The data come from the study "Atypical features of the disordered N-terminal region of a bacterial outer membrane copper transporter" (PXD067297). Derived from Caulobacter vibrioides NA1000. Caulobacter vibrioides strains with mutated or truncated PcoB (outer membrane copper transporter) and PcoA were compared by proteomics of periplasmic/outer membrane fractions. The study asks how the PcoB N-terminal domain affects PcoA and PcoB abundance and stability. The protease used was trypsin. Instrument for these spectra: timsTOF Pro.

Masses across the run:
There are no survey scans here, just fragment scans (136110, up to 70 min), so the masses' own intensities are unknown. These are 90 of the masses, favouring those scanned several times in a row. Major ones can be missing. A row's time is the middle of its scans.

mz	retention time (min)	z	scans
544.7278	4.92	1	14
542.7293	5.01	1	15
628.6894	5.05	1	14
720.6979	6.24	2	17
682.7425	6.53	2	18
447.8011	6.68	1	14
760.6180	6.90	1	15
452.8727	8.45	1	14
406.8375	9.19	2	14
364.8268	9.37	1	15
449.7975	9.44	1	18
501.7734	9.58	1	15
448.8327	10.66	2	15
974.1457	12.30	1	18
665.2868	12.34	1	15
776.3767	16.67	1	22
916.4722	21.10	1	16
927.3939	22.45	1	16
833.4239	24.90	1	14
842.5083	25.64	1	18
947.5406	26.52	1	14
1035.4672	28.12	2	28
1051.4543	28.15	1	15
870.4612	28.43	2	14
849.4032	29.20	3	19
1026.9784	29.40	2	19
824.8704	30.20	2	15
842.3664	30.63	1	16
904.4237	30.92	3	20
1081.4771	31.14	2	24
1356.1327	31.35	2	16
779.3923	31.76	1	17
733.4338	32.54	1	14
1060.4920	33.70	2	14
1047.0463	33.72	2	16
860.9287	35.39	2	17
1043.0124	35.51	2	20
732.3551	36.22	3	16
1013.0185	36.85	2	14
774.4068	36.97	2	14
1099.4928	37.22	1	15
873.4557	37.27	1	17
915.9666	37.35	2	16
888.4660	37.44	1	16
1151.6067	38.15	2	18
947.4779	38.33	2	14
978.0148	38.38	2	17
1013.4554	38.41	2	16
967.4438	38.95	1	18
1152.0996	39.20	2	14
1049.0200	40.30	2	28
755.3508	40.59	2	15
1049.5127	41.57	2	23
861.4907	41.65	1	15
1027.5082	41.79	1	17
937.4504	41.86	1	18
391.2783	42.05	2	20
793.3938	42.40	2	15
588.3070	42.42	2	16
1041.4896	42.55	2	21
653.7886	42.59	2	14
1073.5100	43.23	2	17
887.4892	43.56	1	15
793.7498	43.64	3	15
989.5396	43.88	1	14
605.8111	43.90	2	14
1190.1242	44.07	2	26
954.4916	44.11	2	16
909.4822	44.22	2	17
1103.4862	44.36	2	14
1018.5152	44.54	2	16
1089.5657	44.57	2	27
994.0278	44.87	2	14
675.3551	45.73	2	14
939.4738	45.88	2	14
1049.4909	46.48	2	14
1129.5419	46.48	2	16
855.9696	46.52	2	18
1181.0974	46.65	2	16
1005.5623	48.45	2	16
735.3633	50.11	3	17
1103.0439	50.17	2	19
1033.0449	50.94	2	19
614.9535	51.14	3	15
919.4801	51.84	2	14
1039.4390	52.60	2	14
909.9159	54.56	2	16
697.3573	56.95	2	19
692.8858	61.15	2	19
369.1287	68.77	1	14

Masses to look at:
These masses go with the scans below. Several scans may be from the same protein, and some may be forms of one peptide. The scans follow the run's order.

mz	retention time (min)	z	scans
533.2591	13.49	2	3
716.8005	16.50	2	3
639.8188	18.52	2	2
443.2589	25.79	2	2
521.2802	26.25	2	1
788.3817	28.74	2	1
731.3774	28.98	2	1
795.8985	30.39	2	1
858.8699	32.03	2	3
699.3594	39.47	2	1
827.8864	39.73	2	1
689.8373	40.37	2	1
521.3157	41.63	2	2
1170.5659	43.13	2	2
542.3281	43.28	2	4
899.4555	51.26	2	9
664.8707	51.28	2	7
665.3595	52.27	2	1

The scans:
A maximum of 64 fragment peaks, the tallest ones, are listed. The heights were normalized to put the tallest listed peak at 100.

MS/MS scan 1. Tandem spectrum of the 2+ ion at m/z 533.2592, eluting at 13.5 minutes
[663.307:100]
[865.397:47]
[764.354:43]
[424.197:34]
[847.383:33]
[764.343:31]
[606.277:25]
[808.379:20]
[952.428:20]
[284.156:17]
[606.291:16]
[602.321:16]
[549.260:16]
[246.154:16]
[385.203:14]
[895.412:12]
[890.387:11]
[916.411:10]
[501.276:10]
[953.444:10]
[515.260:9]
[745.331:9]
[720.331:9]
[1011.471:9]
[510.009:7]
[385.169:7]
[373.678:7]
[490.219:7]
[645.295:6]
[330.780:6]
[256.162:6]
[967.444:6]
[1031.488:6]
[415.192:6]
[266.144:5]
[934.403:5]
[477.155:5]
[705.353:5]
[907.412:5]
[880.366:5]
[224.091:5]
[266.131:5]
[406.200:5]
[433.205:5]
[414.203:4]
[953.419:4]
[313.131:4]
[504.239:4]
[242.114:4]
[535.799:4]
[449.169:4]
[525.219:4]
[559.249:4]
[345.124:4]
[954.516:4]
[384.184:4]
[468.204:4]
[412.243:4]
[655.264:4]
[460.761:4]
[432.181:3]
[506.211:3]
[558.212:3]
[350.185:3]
Interpreted peaks:
ion	m/z
y2	246.154
y5-H2O++	266.131
b3-H2O	284.156
y8-H2O++	373.678
b4-H2O	385.203
y9-H2O++	424.197
y9++	433.205
y10-NH3++	468.204
y5	549.260
y6	606.291
y7-H2O	645.295
y7	663.307
b8	705.353
y8	764.354
y9-H2O	847.383
y9	865.397
y10	952.428
Candidates, best first:
1) LSTTGGTSDAR (99%)

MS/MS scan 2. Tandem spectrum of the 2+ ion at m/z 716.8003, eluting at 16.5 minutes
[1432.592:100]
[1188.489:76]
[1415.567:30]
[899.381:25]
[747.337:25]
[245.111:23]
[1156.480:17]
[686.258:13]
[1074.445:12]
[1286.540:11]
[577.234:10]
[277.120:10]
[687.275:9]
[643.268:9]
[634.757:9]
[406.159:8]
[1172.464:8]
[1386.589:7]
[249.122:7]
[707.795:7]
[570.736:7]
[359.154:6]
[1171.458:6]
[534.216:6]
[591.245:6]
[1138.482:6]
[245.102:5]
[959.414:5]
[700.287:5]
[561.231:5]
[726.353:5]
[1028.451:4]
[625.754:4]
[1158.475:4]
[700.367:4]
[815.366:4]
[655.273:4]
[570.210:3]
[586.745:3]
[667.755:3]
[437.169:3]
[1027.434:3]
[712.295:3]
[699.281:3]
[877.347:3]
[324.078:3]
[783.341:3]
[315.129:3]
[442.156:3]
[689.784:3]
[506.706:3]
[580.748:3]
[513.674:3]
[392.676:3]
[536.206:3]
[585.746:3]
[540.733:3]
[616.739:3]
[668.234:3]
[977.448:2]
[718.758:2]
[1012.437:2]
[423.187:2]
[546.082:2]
Interpreted peaks:
ion	m/z
y2	245.111
a2	249.122
b2	277.120
internal EQG	315.129
y3	359.154
b3	406.159
internal PDDN	442.156
b4	534.216
b10-H2O++	585.746
b5	591.245
b11-NH3++	634.757
b11++	643.268
y6	686.258
parent-H2O++	707.795
b6	747.337
y8	899.381
b8	959.414
y9	1027.434
b9	1074.445
y10-H2O	1138.482
y10	1156.480
b10-NH3	1171.458
b10-NH3 iso1	1172.464
b10	1188.489
parent	1432.592
Candidates, best first:
1) FEEQGRPDDNPE (99%)

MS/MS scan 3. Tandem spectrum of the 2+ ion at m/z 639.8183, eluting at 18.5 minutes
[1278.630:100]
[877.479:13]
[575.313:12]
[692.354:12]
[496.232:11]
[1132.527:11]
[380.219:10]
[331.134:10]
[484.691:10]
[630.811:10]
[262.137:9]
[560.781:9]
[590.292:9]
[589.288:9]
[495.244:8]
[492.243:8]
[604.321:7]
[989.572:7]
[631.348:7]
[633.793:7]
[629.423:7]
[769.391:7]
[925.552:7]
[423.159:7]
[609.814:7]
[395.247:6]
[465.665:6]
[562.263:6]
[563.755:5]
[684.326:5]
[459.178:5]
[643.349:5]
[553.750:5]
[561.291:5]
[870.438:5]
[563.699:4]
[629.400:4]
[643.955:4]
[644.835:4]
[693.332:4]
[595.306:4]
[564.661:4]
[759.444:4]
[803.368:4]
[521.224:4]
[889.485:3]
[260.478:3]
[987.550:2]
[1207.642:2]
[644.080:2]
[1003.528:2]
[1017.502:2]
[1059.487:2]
Interpreted peaks:
ion	m/z
y2	262.137
b6	459.178
y9-NH3++	495.244
y11++	560.781
y12++	589.288
y5	595.306
parent-H2O++	630.811
b8	684.326
y6	692.354
b10	870.438
y8	877.479
b11	1017.502
b12	1132.527
parent	1278.630
Candidates, best first:
1) TGGGEGKPSVFDK (99%)

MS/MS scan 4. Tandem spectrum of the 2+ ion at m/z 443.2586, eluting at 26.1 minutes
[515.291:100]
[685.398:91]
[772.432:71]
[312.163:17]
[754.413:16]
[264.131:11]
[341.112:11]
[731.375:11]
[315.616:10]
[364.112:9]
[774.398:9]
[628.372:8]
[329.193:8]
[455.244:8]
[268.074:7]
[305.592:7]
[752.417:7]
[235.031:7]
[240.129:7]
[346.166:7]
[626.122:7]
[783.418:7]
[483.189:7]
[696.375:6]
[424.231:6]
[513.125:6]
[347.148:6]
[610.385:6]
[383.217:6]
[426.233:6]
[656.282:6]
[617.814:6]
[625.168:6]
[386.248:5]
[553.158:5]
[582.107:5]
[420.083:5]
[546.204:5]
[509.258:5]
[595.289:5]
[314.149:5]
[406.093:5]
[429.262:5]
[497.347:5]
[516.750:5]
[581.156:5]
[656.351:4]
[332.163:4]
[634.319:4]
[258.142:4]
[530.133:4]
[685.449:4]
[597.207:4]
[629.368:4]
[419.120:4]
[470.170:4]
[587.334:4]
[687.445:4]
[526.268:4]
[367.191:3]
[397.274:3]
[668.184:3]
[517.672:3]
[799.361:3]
Interpreted peaks:
ion	m/z
b3-H2O	240.129
b3	258.142
y3-NH3	312.163
y3	329.193
y5	515.291
y6	628.372
y7	685.398
y8-H2O	754.413
y8	772.432
Candidates, best first:
1) LSGLSVPGR (99%)

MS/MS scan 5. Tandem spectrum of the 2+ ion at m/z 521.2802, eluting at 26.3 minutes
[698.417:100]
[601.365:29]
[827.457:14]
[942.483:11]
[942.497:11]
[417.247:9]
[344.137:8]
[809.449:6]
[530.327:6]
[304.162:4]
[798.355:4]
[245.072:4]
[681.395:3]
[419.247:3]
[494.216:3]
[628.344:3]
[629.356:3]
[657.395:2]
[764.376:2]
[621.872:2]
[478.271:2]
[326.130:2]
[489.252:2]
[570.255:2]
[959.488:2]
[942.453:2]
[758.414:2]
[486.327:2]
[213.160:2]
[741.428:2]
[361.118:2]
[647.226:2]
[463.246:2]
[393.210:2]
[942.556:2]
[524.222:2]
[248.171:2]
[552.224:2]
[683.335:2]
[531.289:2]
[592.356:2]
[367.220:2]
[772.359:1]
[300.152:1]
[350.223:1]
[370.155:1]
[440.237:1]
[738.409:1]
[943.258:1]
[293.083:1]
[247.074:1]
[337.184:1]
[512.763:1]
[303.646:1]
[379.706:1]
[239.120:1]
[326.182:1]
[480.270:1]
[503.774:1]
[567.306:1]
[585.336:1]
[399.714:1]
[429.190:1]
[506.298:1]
Interpreted peaks:
ion	m/z
y2	304.162
b3-H2O	326.130
y3	417.247
b5-H2O	494.216
parent-NH3++	512.763
y4	530.327
y5	601.365
y6-NH3	681.395
y6	698.417
b7	738.409
y7-H2O	809.449
y7	827.457
y8	942.483
Candidates, best first:
1) VDEPALIER (99%)

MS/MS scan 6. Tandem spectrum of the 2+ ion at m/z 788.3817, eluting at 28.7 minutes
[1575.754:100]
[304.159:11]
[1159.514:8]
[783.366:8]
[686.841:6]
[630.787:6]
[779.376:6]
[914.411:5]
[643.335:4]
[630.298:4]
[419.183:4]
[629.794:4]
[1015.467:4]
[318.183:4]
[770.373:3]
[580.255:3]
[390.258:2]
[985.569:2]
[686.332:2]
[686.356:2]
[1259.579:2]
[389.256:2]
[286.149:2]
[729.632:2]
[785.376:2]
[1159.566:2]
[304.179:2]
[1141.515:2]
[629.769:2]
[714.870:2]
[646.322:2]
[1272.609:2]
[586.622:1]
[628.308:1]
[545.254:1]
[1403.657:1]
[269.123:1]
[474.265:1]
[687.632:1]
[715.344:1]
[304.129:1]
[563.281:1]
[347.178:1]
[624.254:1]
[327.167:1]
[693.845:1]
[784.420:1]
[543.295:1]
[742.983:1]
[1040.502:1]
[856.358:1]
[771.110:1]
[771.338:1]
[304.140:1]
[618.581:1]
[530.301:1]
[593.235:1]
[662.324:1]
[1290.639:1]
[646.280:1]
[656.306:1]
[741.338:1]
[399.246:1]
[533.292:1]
Interpreted peaks:
ion	m/z
y2-H2O	286.149
y2	304.159
b3	318.183
b4-H2O	399.246
y3	419.183
b5	474.265
b6-H2O	543.295
y10++	580.255
y5-H2O	628.308
y11++	629.794
y11++ iso1	630.298
y5	646.322
y12++	686.332
parent-H2O++	779.376
y6	783.366
y7	914.411
y8	1015.467
b10-H2O	1040.502
y10-H2O	1141.515
y10	1159.514
b12	1272.609
parent	1575.754
Candidates, best first:
1) FGLVGSTMHQVDER (99%)

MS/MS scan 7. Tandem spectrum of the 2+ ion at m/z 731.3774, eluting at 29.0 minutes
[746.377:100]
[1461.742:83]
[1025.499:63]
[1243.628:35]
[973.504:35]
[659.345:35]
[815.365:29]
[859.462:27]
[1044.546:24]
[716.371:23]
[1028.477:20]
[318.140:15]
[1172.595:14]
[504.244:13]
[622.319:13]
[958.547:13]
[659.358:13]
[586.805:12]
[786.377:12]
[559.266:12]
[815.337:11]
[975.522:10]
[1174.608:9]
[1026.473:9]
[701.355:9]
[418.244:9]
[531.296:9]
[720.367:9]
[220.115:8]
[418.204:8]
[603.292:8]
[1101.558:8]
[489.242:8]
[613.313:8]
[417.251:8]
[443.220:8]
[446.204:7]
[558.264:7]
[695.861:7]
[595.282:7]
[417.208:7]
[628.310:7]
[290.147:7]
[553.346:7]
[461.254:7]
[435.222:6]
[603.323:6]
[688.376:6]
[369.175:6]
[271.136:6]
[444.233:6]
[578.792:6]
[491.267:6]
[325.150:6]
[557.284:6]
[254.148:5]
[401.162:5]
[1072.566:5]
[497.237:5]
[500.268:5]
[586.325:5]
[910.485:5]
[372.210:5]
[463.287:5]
Interpreted peaks:
ion	m/z
b3	290.147
y3	417.251
b5	418.204
b6	489.242
y4	531.296
y12++	586.805
b7	603.292
y13-H2O++	613.313
y13++	622.319
y6	659.345
a8	688.376
y14++	695.861
b8	716.371
y7	746.377
b9-NH3	786.377
y8	859.462
y9	973.504
b12-NH3	1028.477
y10	1044.546
y11	1101.558
y12	1172.595
y13	1243.628
parent	1461.742
Candidates, best first:
1) AFAAGANLSGANLER (99%)

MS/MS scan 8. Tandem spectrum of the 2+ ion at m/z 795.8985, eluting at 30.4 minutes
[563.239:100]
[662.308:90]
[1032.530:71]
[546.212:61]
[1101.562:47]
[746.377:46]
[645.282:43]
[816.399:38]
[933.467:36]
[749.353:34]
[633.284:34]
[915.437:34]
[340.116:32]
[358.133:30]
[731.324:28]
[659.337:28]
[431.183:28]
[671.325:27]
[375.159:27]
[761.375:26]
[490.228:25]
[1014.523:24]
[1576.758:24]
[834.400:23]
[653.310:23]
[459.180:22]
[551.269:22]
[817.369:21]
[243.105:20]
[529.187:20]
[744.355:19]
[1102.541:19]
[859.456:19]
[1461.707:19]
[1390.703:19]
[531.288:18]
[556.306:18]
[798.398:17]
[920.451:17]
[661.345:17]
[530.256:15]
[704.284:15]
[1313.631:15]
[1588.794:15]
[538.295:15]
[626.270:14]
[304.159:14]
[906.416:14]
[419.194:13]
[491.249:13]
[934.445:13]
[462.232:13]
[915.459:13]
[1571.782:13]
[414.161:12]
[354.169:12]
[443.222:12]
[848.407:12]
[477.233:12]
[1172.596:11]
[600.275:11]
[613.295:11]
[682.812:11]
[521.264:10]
Relative to scan 7, this peptide measures about 129.04 Da heavier. The peaks in common include that scan's y4, y6, y7, y8, y11 and y12. Moved by the same mass: that scan's b3 to 419.194 (b4 here).
Interpreted peaks:
ion	m/z
y2	304.159
b4	419.194
a5	462.232
b5	490.228
y4	531.288
b7-H2O	600.275
y6	659.337
y7	746.377
y8	859.456
y11	1101.562
y12	1172.596
y14	1390.703
Candidates, best first:
1) EAFAAGANLSGANLER (99%)

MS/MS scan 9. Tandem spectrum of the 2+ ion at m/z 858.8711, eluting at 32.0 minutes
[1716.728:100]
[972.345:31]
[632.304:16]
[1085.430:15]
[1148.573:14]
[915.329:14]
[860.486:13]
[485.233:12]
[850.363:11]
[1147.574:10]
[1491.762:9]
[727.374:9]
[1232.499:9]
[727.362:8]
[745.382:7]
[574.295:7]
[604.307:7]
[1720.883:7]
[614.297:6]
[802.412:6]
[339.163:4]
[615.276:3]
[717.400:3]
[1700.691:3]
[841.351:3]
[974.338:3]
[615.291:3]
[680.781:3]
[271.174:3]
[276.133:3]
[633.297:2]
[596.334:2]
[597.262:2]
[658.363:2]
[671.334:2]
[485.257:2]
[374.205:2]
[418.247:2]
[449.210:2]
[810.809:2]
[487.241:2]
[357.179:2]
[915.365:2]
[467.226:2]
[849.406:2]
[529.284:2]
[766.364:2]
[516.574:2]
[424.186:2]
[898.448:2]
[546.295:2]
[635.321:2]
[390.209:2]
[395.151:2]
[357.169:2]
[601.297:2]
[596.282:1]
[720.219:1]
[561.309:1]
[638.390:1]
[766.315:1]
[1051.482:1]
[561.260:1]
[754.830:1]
Interpreted peaks: no ion series assigned
Candidates, best first: no confident match

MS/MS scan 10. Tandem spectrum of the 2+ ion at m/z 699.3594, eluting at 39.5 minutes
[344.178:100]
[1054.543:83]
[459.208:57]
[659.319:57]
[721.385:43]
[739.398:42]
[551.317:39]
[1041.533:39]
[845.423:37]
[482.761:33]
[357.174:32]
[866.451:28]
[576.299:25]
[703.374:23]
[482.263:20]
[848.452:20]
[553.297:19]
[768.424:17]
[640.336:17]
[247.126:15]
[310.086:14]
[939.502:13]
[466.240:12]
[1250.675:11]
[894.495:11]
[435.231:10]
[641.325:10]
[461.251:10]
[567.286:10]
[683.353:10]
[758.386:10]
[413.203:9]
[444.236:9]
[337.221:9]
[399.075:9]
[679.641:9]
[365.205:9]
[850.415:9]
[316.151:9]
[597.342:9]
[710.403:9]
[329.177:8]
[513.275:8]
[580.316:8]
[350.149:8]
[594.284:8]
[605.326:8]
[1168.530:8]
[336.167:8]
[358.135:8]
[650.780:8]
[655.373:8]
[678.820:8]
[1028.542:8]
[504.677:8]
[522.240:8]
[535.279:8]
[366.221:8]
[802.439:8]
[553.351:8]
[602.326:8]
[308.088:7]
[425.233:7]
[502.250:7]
Interpreted peaks:
ion	m/z
y2	247.126
internal SID	316.151
a4	329.177
y3	344.178
b4	357.174
internal SIDP	413.203
y4	459.208
b6-H2O	535.279
internal PAPVSV	551.317
b6	553.297
b7	640.336
y6-H2O	641.325
y6	659.319
b8-H2O	721.385
b8	739.398
y7	758.386
y8	845.423
b10	939.502
y10	1041.533
b11	1054.543
b13	1250.675
Candidates, best first:
1) TSPAPVSVSIDPVE (99%)

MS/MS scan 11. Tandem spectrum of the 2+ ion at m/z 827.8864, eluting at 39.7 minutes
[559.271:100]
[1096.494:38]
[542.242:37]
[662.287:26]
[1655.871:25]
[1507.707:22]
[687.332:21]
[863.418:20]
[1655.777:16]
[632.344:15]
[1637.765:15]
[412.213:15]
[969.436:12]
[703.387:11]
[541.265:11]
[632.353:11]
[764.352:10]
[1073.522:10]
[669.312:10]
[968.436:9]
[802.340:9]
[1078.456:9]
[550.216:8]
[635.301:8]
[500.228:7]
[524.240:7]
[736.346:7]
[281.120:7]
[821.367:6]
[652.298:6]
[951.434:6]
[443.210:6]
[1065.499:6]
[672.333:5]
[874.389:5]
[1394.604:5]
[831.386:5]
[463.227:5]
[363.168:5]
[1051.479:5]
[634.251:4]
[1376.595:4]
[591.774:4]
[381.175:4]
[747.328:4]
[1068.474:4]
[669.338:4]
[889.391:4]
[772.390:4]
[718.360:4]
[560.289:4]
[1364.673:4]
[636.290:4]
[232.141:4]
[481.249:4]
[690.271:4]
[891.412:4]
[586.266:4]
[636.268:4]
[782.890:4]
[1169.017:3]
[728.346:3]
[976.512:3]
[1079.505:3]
Interpreted peaks:
ion	m/z
b4	443.210
b5	500.228
y5-H2O	541.265
y5-NH3	542.242
y5	559.271
y6-H2O	669.312
y6	687.332
a7	736.346
b7	764.352
b8	821.367
y8-NH3	874.389
y8	891.412
b9	968.436
b10	1096.494
b13-H2O	1376.595
b13	1394.604
b14	1507.707
Candidates, best first:
1) VLDDGYTGFQPSNLE (99%)

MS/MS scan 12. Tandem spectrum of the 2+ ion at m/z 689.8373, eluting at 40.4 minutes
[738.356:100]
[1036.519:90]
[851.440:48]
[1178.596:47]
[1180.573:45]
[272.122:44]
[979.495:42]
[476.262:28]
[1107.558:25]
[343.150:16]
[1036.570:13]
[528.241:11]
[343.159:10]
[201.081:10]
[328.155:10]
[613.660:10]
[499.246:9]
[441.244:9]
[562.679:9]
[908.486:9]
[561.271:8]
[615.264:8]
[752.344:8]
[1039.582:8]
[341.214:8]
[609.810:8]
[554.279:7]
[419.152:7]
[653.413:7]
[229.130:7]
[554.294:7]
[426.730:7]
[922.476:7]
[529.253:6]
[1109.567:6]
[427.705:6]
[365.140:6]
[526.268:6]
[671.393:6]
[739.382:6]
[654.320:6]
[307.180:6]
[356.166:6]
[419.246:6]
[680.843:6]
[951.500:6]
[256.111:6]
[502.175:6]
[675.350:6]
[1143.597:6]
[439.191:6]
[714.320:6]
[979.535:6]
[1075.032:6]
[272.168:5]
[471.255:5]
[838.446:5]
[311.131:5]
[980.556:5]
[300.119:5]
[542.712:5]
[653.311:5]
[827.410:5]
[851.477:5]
Interpreted peaks:
ion	m/z
b3	272.122
y2	272.168
b4	343.159
y3	419.246
b6-H2O	439.191
y4	476.262
b7	528.241
y11++	554.279
y13++	654.320
parent-H2O++	680.843
y6	738.356
y7	851.440
y8	922.476
y9	979.495
y10	1036.519
y11	1107.558
y12	1178.596
Candidates, best first:
1) AEAAGGAIFDGFPR (99%)

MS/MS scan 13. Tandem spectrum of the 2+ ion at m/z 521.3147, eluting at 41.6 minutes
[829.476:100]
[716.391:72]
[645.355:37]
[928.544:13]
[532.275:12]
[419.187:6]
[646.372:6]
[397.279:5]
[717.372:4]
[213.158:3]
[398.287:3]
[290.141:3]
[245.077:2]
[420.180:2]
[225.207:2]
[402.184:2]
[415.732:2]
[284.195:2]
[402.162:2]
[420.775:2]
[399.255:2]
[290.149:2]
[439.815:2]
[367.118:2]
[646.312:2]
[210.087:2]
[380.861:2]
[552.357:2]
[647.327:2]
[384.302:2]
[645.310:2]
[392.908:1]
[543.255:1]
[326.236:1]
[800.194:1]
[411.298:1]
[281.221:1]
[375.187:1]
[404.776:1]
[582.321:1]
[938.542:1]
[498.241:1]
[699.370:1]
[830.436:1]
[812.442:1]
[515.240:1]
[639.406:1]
Interpreted peaks:
ion	m/z
b2	213.158
internal ED	245.077
internal VIA	284.195
b4	397.279
y3-NH3	402.162
internal IALI	411.298
y3	419.187
y4-NH3	515.240
y4	532.275
y5	645.355
y6-NH3	699.370
y6	716.391
y7-NH3	812.442
y7	829.476
y8	928.544
Candidates, best first:
1) IVIALIEDR (99%)

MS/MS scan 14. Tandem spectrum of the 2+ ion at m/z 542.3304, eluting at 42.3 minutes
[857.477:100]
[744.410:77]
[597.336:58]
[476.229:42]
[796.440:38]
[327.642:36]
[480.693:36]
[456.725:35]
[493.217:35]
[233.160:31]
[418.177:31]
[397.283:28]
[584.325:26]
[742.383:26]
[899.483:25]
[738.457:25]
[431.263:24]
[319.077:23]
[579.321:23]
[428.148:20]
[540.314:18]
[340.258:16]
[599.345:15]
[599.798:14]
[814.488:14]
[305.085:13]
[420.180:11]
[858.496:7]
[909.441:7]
Interpreted peaks:
ion	m/z
b3	340.258
internal ILFG	431.263
y6	540.314
y7	597.336
b7	738.457
y8	744.410
y9	857.477
Candidates, best first:
1) LILFGPPAAGK (99%)

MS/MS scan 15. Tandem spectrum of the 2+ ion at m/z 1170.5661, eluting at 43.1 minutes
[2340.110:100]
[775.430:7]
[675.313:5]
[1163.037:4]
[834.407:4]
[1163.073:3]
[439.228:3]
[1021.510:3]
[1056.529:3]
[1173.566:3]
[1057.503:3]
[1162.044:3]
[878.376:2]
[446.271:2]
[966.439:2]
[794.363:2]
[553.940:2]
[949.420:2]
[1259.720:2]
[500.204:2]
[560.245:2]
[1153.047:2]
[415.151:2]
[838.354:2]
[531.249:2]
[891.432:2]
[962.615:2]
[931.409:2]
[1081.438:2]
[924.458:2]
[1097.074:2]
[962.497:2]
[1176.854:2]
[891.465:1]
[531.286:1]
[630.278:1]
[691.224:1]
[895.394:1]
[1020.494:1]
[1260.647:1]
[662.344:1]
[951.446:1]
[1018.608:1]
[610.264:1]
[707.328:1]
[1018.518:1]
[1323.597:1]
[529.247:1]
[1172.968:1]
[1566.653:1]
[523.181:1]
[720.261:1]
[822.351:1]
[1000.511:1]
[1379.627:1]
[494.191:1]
Interpreted peaks:
ion	m/z
y4	446.271
y6	662.344
b6	675.313
y7	775.430
b8-NH3	878.376
b8	895.394
b9-NH3	949.420
b9	966.439
y10-H2O	1000.511
y10	1018.518
b10	1081.438
parent-NH3++	1162.044
b13	1379.627
parent	2340.110
Candidates, best first:
1) LDNANFYGADLQGADLTDASLR (90%)

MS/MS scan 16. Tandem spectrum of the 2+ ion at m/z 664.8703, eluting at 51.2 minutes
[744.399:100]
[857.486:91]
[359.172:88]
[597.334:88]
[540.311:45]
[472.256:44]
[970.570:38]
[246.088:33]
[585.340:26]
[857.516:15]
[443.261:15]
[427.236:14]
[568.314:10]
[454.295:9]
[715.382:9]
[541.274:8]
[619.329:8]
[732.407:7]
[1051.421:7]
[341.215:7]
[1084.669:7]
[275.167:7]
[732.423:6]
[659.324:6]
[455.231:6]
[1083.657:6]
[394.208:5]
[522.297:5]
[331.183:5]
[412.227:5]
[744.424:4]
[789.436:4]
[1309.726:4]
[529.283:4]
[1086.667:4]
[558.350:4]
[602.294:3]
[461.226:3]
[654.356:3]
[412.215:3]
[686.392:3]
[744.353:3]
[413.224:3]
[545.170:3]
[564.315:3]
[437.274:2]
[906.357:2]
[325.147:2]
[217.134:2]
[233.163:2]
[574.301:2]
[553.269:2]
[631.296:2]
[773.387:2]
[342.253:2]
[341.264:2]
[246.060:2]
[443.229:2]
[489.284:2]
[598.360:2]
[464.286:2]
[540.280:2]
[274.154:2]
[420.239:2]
Compared with scan 14, the neutral mass is about 245.08 Da heavier. The peaks in common include that scan's y6, y7, y8 and y9. Shifted by that mass: that scan's b3 to 585.340 (b5 here).
Interpreted peaks:
ion	m/z
b2	246.088
y3	275.167
a3	331.183
internal NLI	341.215
b3	359.172
internal PPAAG	394.208
y5	443.261
b4-NH3	455.231
b4	472.256
y6	540.311
b5-NH3	568.314
b5	585.340
y7	597.334
b6-NH3	715.382
b6	732.407
y8	744.399
b7	789.436
y9	857.486
y10	970.570
y11	1083.657
y11 iso1	1084.669
Candidates, best first:
1) MNLILFGPPAAGK (99%)

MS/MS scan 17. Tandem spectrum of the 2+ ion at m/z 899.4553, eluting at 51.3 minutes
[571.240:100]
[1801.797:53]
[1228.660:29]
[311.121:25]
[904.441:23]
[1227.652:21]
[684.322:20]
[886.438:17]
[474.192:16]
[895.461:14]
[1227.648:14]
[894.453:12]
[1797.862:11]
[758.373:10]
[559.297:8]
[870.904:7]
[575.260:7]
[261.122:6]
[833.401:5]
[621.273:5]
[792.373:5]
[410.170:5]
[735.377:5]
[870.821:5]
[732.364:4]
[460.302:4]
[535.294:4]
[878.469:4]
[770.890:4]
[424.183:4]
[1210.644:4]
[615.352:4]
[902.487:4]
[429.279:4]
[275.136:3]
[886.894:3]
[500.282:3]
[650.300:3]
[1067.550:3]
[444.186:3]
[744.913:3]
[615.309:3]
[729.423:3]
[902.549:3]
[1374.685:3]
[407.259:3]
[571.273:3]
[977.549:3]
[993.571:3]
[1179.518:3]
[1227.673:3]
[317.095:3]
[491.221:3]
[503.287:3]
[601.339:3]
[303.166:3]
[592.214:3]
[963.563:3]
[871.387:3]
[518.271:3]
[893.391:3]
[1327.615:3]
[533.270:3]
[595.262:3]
Interpreted peaks:
ion	m/z
internal PY	261.122
y2	311.121
internal PYY	424.183
y3	474.192
b5	533.270
y4	571.240
y5	684.322
b7	732.364
b8	833.401
b9-H2O	886.438
y7	894.453
b9	904.441
b12-NH3	1210.644
b12	1227.673
Candidates, best first:
1) LAAYNAQTAPLLPYYE (99%)

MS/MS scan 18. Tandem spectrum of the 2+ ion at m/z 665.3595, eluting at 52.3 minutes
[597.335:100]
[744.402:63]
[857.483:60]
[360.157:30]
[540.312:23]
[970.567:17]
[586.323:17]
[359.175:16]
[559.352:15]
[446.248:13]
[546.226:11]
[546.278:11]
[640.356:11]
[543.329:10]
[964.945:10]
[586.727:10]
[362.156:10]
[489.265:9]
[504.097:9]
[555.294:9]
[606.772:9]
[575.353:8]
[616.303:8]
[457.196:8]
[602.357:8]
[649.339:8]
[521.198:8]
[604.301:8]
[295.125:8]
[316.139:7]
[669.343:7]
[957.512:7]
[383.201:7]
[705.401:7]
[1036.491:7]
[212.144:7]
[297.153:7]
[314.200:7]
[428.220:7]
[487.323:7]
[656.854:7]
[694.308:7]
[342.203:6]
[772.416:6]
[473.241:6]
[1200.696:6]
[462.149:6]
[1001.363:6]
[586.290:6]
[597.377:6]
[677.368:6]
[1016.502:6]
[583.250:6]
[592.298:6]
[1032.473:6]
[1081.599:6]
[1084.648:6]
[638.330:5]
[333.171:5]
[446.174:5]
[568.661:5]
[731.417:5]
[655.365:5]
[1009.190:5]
Compared with scan 16, this peptide measures about 0.98 Da heavier. Recurring here: scan 16's y6, y7, y8, y9 and y10. Shifted by that mass: scan 16's b3 to 360.157, b4 to 473.241, b5 to 586.323.
Interpreted peaks:
ion	m/z
internal PAAG	297.153
internal N(deam)LI	342.203
b3	360.157
b4	473.241
internal LILF	487.323
y6	540.312
b5	586.323
y7	597.335
parent-NH3++	656.854
y8	744.402
y9	857.483
y10	970.567
Candidates, best first:
1) MN(deam)LILFGPPAAGK (85%)
2) something else (15%)

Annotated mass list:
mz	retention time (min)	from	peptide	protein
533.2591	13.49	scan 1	LSTTGGTSDAR	dapE
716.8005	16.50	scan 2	FEEQGRPDDNPE	adk
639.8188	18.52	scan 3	TGGGEGKPSVFDK	Pentapeptide repeat protein (A0A0H3C8U2)
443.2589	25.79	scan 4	LSGLSVPGR	Pentapeptide repeat protein (A0A0H3C8U2)
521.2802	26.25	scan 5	VDEPALIER	adk
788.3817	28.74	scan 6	FGLVGSTMHQVDER	dapE
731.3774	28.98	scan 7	AFAAGANLSGANLER	Pentapeptide repeat protein (A0A0H3C8U2)
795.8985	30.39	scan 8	EAFAAGANLSGANLER	Pentapeptide repeat protein (A0A0H3C8U2)
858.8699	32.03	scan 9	no label	-
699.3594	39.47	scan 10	TSPAPVSVSIDPVE	dapE
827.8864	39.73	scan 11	VLDDGYTGFQPSNLE	dapE
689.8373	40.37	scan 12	AEAAGGAIFDGFPR	adk
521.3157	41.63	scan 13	IVIALIEDR	adk
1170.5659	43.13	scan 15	LDNANFYGADLQGADLTDASLR	Pentapeptide repeat protein (A0A0H3C8U2)
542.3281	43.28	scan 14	LILFGPPAAGK	adk
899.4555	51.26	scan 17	LAAYNAQTAPLLPYYE	adk
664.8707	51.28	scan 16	MNLILFGPPAAGK	adk
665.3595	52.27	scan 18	MN(deam)LILFGPPAAGK	adk

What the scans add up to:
- Scans 1, 6, 10 and 11: 4 peptides of Succinyl-diaminopimelate desuccinylase (dapE, B8GYE7). These scans cover residues 2-15, 223-237, 327-337 and 348-361 of its 386 residues.
- Scans 2, 5, 12, 13, 14, 16, 17 and 18: 7 peptides of Adenylate kinase (adk, B8H4F5). These scans cover residues 1-13, 63-71, 75-88, 115-123, 128-139 and 145-160 of its 191 residues.
- Scans 3, 4, 7, 8 and 15: 5 peptides of Pentapeptide repeat protein (CCNA_02343, A0A0H3C8U2). These scans cover residues 46-54, 76-97, 144-159 and 263-275 of its 419 residues.